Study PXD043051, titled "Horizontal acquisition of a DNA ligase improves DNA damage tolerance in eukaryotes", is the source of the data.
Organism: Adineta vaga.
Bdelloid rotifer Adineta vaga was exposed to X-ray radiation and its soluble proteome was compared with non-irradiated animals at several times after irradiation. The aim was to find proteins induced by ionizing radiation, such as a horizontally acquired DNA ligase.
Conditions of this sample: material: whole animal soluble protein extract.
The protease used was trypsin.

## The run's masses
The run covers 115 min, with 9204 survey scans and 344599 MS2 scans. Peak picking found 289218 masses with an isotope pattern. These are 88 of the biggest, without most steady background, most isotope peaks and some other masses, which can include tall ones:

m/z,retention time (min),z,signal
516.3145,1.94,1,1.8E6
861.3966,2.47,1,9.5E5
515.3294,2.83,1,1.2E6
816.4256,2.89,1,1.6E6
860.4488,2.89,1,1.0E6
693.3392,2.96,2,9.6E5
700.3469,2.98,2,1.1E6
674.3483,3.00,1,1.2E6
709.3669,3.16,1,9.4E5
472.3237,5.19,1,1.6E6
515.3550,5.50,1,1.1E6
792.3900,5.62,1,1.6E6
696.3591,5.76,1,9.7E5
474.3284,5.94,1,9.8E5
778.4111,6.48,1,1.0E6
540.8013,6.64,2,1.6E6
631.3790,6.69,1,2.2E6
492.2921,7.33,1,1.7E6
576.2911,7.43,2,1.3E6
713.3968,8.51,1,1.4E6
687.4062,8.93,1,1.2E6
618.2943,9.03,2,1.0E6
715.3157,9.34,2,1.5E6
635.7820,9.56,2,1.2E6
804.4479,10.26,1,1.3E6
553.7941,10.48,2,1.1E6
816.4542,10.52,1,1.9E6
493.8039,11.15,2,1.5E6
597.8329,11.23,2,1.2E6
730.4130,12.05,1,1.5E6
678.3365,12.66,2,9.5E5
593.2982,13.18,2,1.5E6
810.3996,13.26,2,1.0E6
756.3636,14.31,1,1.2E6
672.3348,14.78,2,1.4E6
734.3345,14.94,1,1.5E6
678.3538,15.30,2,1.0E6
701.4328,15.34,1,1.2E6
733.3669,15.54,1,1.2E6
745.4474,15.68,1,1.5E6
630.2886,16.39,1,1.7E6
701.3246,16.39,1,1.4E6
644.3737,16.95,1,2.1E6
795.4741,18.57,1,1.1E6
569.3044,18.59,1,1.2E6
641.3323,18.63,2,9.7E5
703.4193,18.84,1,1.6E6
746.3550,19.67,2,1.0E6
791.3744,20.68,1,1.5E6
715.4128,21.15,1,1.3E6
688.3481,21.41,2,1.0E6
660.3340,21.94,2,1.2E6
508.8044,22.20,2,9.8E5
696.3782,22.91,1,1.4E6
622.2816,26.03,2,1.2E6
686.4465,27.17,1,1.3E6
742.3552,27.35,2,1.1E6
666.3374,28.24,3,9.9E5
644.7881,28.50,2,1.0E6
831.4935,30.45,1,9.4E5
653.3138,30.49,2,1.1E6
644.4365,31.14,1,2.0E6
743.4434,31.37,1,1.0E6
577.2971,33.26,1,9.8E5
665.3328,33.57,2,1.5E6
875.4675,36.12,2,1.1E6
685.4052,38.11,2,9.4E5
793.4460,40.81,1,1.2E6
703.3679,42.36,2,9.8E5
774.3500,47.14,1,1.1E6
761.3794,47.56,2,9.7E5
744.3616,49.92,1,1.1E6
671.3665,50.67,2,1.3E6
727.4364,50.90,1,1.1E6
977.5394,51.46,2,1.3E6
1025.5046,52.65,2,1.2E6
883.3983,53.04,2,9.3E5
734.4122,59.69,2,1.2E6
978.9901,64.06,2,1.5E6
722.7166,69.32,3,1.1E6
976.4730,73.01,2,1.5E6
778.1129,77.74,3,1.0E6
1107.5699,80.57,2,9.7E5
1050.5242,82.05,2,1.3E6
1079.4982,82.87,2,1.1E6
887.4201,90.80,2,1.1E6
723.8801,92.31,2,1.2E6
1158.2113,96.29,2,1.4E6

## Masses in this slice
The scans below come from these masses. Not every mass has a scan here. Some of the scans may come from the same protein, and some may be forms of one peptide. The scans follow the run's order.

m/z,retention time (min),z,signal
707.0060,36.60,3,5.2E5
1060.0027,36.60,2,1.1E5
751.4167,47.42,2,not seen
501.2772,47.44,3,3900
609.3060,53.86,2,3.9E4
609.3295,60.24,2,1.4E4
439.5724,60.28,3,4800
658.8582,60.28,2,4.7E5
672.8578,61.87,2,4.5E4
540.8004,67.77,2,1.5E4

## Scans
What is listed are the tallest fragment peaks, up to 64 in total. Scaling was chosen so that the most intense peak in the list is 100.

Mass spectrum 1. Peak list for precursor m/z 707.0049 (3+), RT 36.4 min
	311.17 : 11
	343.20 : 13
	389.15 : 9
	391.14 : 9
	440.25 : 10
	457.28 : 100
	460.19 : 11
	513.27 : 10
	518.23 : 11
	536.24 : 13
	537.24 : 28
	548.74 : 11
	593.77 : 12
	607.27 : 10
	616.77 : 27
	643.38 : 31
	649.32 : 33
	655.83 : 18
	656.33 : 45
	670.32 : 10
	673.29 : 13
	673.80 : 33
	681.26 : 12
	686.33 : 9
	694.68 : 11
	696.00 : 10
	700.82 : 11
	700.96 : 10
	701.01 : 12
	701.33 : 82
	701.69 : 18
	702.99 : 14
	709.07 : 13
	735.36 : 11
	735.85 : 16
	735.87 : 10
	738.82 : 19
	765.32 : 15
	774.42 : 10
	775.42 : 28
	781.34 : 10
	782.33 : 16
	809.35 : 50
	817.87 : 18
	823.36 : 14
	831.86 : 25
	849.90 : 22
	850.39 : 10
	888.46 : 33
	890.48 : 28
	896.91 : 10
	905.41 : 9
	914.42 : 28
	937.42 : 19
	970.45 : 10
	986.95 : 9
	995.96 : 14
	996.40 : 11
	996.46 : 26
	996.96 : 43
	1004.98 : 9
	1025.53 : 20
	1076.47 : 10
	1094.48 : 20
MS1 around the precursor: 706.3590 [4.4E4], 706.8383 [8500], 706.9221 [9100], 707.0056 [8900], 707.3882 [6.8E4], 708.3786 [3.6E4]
Assigned peaks:
y4 457.28
y6 +SV 643.38
y7 +M 774.42
y8 +N 888.46
y9 +H 1025.53
y9^2+ 513.27
y12^2+ +PST 655.83
y13^2+ +C[Carbamidomethyl] 735.85
y15^2+ +DI 849.90
y16^2+ +E 914.42
y17^2+ +Y 995.96
b4 536.24
b5 +I 649.32
b6 +C[Carbamidomethyl] 809.35
b9 +PST 1094.48
b11^2+ +HN 673.29
b12^2+ +M 738.82
b13^2+ +S 782.33
b14^2+ +V 831.86
b16^2+ +PN 937.42
b17^2+ +V 986.95
y3-17 343.20
y4-17 440.25
y16-18^2+ 905.41
b4-18 518.23
b9-18 1076.47
b10-18^2+ 607.27
b14-17^2+ 823.36
precursor-18^3+ 701.01
precursor-17^3+ 701.33
internal VPN 311.17
internal DIC[Carbamidomethyl] 389.15
internal PSTHN 537.24
y17^2+ 13C 996.46
y17^2+ 13C2 996.96
What it could be: {"KYEDIC[Carbamidomethyl]PSTHNMSVPNVK": 0.99}

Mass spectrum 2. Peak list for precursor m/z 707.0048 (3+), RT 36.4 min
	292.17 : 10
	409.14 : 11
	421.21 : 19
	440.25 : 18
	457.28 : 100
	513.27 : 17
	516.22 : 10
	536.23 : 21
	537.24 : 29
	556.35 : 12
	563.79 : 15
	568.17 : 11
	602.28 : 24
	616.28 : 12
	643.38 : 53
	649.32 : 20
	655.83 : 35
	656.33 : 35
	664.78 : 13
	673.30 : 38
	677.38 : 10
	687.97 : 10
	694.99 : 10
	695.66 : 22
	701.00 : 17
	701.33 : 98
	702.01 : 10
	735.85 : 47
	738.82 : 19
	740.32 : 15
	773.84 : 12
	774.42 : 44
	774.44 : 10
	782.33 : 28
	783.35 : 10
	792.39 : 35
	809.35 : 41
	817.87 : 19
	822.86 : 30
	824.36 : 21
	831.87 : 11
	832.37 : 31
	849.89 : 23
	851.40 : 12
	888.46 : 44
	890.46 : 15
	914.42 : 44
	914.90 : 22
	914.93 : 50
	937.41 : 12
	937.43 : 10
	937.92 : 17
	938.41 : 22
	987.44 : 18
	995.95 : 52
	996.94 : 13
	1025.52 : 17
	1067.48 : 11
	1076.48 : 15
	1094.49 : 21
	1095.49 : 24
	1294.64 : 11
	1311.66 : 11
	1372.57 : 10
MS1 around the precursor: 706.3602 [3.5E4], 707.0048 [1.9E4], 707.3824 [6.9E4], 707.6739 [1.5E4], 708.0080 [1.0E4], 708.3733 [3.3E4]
The same precursor as scan 1 and at about the same time. The peaks in common include scan 1's y8, y9, y9^2+, y12^2+, y13^2+, y15^2+, y16^2+ and y17^2+.
Assigned peaks:
y4 457.28
y5 +V 556.35
y6 +S 643.38
y7 +M 774.42
y8 +N 888.46
y9 +H 1025.52
y9^2+ 513.27
y10^2+ +T 563.79
y12^2+ +PS 655.83
y13^2+ +C[Carbamidomethyl] 735.85
y14^2+ +I 792.39
y15^2+ +D 849.89
y16^2+ +E 914.42
y17^2+ +Y 995.95
b2 +KY 292.17
b3 +E 421.21
b4 +D 536.23
b5 +I 649.32
b6 +C[Carbamidomethyl] 809.35
b9 +PST 1094.49
b10^2+ +H 616.28
b11^2+ +N 673.30
b12^2+ +M 738.82
b13^2+ +S 782.33
b14^2+ +V 831.87
b16^2+ +PN 937.41
y4-17 440.25
y17-17^2+ 987.44
b9-18 1076.48
b11-17^2+ 664.78
b14-18^2+ 822.86
precursor-18^3+ 701.00
precursor-17^3+ 701.33
b9 13C 1095.49
What it could be: {"KYEDIC[Carbamidomethyl]PSTHNMSVPNVK": 0.99}

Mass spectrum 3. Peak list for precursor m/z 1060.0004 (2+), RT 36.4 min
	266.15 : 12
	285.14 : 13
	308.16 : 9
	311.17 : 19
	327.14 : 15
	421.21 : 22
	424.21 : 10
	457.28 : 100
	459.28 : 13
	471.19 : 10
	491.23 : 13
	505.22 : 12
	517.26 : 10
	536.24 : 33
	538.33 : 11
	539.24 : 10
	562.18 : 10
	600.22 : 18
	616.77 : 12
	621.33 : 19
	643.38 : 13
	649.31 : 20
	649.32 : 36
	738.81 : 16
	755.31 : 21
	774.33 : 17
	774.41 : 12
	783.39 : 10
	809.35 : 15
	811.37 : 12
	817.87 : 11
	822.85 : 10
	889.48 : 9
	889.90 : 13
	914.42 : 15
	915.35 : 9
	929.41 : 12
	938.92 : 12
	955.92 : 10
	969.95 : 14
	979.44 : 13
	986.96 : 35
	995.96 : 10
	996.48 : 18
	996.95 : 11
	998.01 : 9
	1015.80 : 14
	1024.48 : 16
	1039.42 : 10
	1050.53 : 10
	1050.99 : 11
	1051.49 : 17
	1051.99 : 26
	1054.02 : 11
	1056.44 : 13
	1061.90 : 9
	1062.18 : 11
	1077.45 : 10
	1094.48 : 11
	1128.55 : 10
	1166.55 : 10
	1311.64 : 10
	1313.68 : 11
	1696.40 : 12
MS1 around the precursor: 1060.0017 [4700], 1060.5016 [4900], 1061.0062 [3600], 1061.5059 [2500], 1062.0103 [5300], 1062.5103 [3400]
The same neutral mass as scan 2, at another charge and at about the same time. Shared peaks include scan 2's b6, b9, b12^2+, y4, y6, y7, y16^2+ and y17^2+.
Assigned peaks:
y4 457.28
y6 +SV 643.38
y7 +M 774.41
y16^2+ 914.42
y17^2+ +Y 995.96
b3 +KYE 421.21
b4 +D 536.24
b5 +I 649.32
b6 +C[Carbamidomethyl] 809.35
b9 +PST 1094.48
b12^2+ +HNM 738.81
b17^2+ 986.96
y14-18^2+ 783.39
b9-17 1077.45
b14-18^2+ 822.85
precursor-18^2+ 1050.99
precursor-17^2+ 1051.49
internal VPN 311.17
precursor-17^2+ 13C 1051.99
What it could be: {"KYEDIC[Carbamidomethyl]PSTHNMSVPNVK": 0.99}

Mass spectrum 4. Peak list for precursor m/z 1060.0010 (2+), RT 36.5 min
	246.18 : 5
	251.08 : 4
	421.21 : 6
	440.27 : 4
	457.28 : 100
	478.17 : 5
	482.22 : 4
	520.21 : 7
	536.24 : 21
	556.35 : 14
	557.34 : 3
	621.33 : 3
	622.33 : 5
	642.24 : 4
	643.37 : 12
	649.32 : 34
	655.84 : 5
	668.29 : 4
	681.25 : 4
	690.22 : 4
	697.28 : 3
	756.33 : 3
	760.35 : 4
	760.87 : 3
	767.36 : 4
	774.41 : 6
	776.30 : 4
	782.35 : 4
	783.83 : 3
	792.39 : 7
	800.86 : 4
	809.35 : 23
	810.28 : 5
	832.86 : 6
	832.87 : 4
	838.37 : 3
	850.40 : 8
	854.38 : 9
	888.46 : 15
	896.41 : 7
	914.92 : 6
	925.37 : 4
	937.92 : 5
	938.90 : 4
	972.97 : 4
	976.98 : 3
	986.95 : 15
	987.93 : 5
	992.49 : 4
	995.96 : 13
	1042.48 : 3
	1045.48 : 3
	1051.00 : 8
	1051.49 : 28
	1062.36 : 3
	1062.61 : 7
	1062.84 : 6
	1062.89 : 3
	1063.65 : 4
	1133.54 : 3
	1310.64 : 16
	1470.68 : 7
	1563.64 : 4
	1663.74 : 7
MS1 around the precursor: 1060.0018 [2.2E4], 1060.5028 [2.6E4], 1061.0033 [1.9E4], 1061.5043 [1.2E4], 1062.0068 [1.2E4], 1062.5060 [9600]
Same precursor as scan 3 and at about the same time. The peaks in common include that scan's b4, b5, b6, b17^2+, y4, y6, y7 and y17^2+.
Assigned peaks:
y2 +VK 246.18
y4 +PN 457.28
y5 +V 556.35
y6 +S 643.37
y7 +M 774.41
y8 +N 888.46
y12 1310.64
y12^2+ 655.84
y13 +C[Carbamidomethyl] 1470.68
y14^2+ +I 792.39
y17^2+ +YED 995.96
b3 +KYE 421.21
b4 +D 536.24
b5 +I 649.32
b6 +C[Carbamidomethyl] 809.35
b13 1563.64
b17^2+ 986.95
a5 621.33
precursor-18^2+ 1051.00
precursor-17^2+ 1051.49
internal PSTHNM 668.29
What it could be: {"KYEDIC[Carbamidomethyl]PSTHNMSVPNVK": 0.99}

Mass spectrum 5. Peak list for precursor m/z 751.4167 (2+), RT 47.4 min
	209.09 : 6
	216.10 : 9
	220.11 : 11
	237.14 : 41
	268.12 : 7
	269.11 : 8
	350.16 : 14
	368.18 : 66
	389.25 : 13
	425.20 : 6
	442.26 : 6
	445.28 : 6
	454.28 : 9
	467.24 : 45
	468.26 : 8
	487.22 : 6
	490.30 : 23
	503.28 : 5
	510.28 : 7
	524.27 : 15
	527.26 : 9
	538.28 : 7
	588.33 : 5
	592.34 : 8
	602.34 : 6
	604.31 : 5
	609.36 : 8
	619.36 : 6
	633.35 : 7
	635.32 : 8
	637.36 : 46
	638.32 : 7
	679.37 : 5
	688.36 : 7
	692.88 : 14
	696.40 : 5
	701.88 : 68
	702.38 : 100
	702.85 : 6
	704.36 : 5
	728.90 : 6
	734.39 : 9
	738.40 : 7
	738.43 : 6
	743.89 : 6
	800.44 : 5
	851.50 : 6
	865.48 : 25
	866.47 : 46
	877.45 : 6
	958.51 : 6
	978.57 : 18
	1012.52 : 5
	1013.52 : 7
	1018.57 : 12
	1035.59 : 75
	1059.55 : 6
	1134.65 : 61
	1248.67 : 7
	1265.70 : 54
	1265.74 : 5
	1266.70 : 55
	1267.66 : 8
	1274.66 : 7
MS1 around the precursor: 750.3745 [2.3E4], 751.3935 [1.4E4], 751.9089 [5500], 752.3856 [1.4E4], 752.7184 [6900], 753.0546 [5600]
Assigned peaks:
y3 +GK[Carbamidomethyl]K 389.25
y4 +T 490.30
y5 +F 637.36
y7 +DI 865.48
y8 +I 978.57
y9 +G 1035.59
y10 +V 1134.65
y11 +M 1265.70
y11^2+ 633.35
y12^2+ +H 701.88
b2 +VH 237.14
b3 +M 368.18
b4 +V 467.24
b5 +G 524.27
b9 1012.52
y5-18 619.36
y9-17 1018.57
y11-17 1248.67
y12-18^2+ 692.88
b3-18 350.16
internal HM 269.11
internal HMVG 425.20
y12^2+ 13C 702.38
b9 13C 1013.52
y11 13C 1266.70
What it could be: {"VHMVGIDIFTGK[Carbamidomethyl]K": 0.65, "VHMVGIDIFTGKK[Carbamidomethyl]": 0.05}

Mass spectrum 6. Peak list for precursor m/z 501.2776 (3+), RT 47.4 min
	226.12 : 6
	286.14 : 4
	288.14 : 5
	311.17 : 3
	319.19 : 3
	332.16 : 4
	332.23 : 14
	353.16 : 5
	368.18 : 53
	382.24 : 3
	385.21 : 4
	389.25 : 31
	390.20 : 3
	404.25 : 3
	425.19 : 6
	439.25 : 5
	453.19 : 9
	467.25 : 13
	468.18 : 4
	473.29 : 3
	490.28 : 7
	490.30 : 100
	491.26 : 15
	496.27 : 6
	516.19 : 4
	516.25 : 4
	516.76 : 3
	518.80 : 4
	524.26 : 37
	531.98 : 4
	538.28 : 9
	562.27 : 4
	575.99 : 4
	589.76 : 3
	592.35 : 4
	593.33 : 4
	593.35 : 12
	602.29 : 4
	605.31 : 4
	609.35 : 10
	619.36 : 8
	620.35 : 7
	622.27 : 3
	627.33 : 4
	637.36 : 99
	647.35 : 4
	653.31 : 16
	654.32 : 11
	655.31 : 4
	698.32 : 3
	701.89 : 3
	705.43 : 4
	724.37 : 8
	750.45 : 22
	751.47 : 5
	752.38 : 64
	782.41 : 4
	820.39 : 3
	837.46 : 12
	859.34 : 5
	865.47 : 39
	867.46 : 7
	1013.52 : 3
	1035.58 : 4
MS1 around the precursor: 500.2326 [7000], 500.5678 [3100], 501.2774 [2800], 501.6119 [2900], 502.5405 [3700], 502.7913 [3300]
Assigned peaks:
y2 +K[Carbamidomethyl]K 332.23
y3 +G 389.25
y4 +T 490.30
y5 +F 637.36
y5^2+ 319.19
y6 +I 750.45
y9 +GID 1035.58
y12^2+ +HMV 701.89
b3 +VHM 368.18
b4 +V 467.25
b5 +G 524.26
b7 +ID 752.38
b8 +I 865.47
y5-18 619.36
y5-17 620.35
a4 439.25
a5 496.27
a8 837.46
internal GID 286.14
internal MVG 288.14
internal VGID 385.21
internal FTGK[Carbamidomethyl] 491.26
What it could be: {"VHMVGIDIFTGK[Carbamidomethyl]K": 0.70, "VHMVGIDIFTGKK[Carbamidomethyl]": 0.05}

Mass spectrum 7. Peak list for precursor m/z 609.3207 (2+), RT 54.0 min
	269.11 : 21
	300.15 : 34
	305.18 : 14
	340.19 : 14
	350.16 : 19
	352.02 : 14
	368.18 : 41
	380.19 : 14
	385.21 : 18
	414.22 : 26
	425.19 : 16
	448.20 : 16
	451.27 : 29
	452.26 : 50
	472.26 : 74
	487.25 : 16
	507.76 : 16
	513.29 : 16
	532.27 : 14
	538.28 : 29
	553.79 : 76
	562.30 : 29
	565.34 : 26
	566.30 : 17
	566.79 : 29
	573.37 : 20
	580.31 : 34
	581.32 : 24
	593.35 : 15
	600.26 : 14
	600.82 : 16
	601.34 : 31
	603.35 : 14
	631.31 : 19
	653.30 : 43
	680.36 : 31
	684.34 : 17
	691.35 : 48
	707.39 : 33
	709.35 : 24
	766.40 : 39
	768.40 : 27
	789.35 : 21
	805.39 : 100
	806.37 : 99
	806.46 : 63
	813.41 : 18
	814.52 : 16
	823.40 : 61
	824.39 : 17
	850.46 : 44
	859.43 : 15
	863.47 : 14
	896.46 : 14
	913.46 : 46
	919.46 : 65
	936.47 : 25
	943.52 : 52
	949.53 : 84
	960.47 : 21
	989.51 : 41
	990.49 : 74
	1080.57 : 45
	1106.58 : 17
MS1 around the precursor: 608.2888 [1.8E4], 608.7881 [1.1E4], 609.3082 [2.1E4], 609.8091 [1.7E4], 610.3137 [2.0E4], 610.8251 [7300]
Assigned peaks:
y3 +TGK 305.18
y4 +F 452.26
y5 +I 565.34
y6 +D 680.36
y8 +GI 850.46
y9 +V 949.53
y10 +M 1080.57
b2 +HM 269.11
b3 +V 368.18
b4 +G 425.19
b5 +I 538.28
b6 +D 653.30
b7 +I 766.40
b8 +F 913.46
b9^2+ +T 507.76
y10-17^2+ 532.27
b3-18 350.16
internal VGID 385.21
What it could be: {"HMVGIDIFTGK": 0.99}

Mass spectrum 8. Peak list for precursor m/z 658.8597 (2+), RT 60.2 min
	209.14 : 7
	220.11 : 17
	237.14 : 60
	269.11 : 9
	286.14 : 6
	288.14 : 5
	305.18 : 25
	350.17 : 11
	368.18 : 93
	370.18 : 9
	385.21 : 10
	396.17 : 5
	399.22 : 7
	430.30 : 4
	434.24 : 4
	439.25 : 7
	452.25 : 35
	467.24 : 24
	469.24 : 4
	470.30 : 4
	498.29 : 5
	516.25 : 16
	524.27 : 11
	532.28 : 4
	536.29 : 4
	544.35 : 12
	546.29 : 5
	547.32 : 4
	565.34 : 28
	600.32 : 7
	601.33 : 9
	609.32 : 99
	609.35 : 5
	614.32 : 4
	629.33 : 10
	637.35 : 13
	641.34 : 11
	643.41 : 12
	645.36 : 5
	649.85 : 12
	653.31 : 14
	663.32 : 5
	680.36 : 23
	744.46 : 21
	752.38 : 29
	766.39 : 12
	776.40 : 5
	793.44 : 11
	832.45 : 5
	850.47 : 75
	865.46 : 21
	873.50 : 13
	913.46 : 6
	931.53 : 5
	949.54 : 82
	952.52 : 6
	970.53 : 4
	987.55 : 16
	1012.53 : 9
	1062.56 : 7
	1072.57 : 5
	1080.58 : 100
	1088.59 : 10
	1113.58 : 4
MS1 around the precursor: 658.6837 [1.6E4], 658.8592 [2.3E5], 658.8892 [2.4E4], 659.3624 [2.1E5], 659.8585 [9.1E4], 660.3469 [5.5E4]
Compared with scan 7, the neutral mass is about 99.08 Da heavier. The peaks in common include scan 7's y3, y4, y5, y6, y8, y9 and y10. Shifted by that mass: that scan's b2 to 368.18 (b3 here), b3 to 467.24 (b4 here), b4 to 524.27 (b5 here), b5 to 637.35 (b6 here), b6 to 752.38 (b7 here).
Assigned peaks:
y3 +TGK 305.18
y4 +F 452.25
y5 +I 565.34
y6 +D 680.36
y7 +I 793.44
y8 +G 850.47
y9 +V 949.54
y10 +M 1080.58
y11^2+ +H 609.32
b2 +VH 237.14
b3 +M 368.18
b4 +V 467.24
b5 +G 524.27
b6 +I 637.35
b7 +D 752.38
b8 +I 865.46
b9 +F 1012.53
b10 +T 1113.58
y4-18 434.24
y8-18 832.45
y9-18 931.53
y10-18 1062.56
y10-17^2+ 532.28
y11-18^2+ 600.32
b3-18 350.17
a2 209.14
a4 439.25
a6 609.35
precursor-18^2+ 649.85
internal HM 269.11
internal GID 286.14
internal MVG 288.14
internal VGID 385.21
internal GIDI 399.22
What it could be: {"VHMVGIDIFTGK": 0.99}

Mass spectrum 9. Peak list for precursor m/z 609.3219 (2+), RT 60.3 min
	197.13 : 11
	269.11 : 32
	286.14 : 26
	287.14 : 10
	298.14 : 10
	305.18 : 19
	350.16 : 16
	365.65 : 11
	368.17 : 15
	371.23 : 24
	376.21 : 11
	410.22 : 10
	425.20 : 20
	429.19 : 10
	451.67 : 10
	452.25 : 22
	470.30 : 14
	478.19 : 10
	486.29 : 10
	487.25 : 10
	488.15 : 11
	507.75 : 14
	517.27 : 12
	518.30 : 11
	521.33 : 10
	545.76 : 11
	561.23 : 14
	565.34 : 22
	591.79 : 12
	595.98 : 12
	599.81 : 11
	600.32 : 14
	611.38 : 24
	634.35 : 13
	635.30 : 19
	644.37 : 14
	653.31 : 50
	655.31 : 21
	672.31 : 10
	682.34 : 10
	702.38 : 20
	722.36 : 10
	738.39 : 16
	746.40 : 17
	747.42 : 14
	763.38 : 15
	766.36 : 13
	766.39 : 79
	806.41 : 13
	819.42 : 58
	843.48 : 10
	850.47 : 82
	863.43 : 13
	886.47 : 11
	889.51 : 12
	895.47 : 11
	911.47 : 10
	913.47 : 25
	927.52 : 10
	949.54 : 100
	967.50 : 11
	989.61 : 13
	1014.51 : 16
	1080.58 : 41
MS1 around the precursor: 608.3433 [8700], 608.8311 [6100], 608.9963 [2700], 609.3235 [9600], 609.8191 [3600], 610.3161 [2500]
The same precursor as scan 7, but 6 min later. The peaks in common include scan 7's b8, b9^2+, y3, y4, y5, y8, y9 and y10.
Assigned peaks:
y3 +TGK 305.18
y4 +F 452.25
y5 +I 565.34
y8 +GID 850.47
y9 +V 949.54
y10 +M 1080.58
b2 +HM 269.11
b3 +V 368.17
b4 +G 425.20
b6 +ID 653.31
b7 +I 766.39
b8 +F 913.47
b9 +T 1014.51
b9^2+ 507.75
b3-18 350.16
b6-18 635.30
precursor-18^2+ 600.32
internal GID 286.14
What it could be: {"HMVGIDIFTGK": 0.99}

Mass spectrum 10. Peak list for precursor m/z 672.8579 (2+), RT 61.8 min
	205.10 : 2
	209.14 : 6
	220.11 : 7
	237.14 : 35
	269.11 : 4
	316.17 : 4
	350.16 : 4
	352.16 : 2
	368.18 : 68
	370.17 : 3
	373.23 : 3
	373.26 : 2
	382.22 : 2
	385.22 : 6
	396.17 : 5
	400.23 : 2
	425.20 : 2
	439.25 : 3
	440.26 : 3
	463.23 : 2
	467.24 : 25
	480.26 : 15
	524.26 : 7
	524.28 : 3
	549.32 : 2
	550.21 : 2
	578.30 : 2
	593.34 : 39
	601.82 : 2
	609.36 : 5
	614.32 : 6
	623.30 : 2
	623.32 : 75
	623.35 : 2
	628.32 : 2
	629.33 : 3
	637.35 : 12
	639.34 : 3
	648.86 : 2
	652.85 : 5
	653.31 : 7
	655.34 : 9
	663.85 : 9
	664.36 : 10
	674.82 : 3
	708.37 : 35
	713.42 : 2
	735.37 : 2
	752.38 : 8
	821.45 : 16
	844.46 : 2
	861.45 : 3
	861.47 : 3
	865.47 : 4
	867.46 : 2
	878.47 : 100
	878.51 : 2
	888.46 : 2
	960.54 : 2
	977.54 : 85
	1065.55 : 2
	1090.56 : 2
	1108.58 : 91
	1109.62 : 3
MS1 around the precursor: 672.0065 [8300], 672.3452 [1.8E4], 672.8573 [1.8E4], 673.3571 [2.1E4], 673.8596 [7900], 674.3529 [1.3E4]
Relative to scan 8, this peptide measures about 28.00 Da heavier. Shared peaks include scan 8's b2, b3, b4, b5, b6, b7 and b8. Shifted by that mass: that scan's y5 to 593.34, y6 to 708.37, y7 to 821.45, y8 to 878.47, y9 to 977.54.
Assigned peaks:
y5 593.34
y6 +D 708.37
y7 +I 821.45
y8 +G 878.47
y9 +V 977.54
y10 +M 1108.58
y11^2+ +H 623.32
b2 +VH 237.14
b3 +M 368.18
b4 +V 467.24
b5 +G 524.26
b6 +I 637.35
b7 +D 752.38
b8 +I 865.47
y4-17 463.23
y8-17 861.45
y9-18^2+ 480.26
y10-18 1090.56
y11-18^2+ 614.32
b3-18 350.16
a2 209.14
a4 439.25
a6 609.36
precursor-18^2+ 663.85
internal HM 269.11
precursor-18^2+ 13C 664.36
What it could be: {"VHMVGIDIFT[Formyl]GK": 0.85}

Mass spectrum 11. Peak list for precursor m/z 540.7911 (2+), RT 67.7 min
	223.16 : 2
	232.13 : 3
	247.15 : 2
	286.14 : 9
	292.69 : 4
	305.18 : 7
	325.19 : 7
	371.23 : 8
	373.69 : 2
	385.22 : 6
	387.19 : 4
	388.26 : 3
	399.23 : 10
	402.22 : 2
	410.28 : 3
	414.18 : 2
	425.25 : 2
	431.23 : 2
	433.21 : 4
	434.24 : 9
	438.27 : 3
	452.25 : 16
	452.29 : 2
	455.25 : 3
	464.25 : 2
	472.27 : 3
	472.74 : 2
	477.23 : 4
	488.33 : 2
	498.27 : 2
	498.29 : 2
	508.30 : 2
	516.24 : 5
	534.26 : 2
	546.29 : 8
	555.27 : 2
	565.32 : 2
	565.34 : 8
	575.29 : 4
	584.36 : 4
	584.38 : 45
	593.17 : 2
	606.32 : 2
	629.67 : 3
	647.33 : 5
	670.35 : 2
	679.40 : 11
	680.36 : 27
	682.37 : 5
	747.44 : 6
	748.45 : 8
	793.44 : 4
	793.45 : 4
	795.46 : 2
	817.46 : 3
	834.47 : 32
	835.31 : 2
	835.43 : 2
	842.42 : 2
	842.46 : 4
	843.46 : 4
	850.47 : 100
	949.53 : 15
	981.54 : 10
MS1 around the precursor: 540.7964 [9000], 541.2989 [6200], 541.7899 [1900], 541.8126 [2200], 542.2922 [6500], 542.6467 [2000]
Against scan 7, the neutral mass is about 137.06 Da lighter. The peaks in common include scan 7's y3, y4, y5, y6, y8 and y9. Shifted by that mass: scan 7's b6 to 516.24 (b5 here).
Assigned peaks:
y3 +TGK 305.18
y4 +F 452.25
y5 +I 565.34
y6 +D 680.36
y7 +I 793.44
y8 +G 850.47
y9 +V 949.53
b5 516.24
y4-18 434.24
internal GIDI 399.23
internal DIFT 477.23
What it could be: {"MVGIDIFTGK": 0.99}

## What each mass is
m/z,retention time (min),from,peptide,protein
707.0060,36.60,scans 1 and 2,KYEDIC[Carbamidomethyl]PSTHNMSVPNVK,Eukaryotic translation initiation factor 5A (A0A815ARL5)
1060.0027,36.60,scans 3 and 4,KYEDIC[Carbamidomethyl]PSTHNMSVPNVK,Eukaryotic translation initiation factor 5A (A0A815ARL5)
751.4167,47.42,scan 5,VHMVGIDIFTGK[Carbamidomethyl]K (uncertain),"Eukaryotic translation initiation factor 5A (A0A815ARL5), if the peptide is right"
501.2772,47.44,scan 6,VHMVGIDIFTGK[Carbamidomethyl]K (uncertain),"Eukaryotic translation initiation factor 5A (A0A815ARL5), if the peptide is right"
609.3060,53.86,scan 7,HMVGIDIFTGK,Eukaryotic translation initiation factor 5A (A0A815ARL5)
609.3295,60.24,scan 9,HMVGIDIFTGK,Eukaryotic translation initiation factor 5A (A0A815ARL5)
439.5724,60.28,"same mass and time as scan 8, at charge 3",VHMVGIDIFTGK,Eukaryotic translation initiation factor 5A (A0A815ARL5)
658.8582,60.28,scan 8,VHMVGIDIFTGK,Eukaryotic translation initiation factor 5A (A0A815ARL5)
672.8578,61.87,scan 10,VHMVGIDIFT[Formyl]GK,Eukaryotic translation initiation factor 5A (A0A815ARL5)
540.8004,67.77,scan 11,MVGIDIFTGK,Eukaryotic translation initiation factor 5A (A0A815ARL5)

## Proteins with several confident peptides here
- Scans 1, 2, 3, 4, 7, 8, 9, 10 and 11: 4 peptides of Eukaryotic translation initiation factor 5A (BJG266_LOCUS18455, A0A815ARL5, Adineta steineri). These scans cover residues 65-94 of its 167 residues. Scans 5 and 6 may belong here too.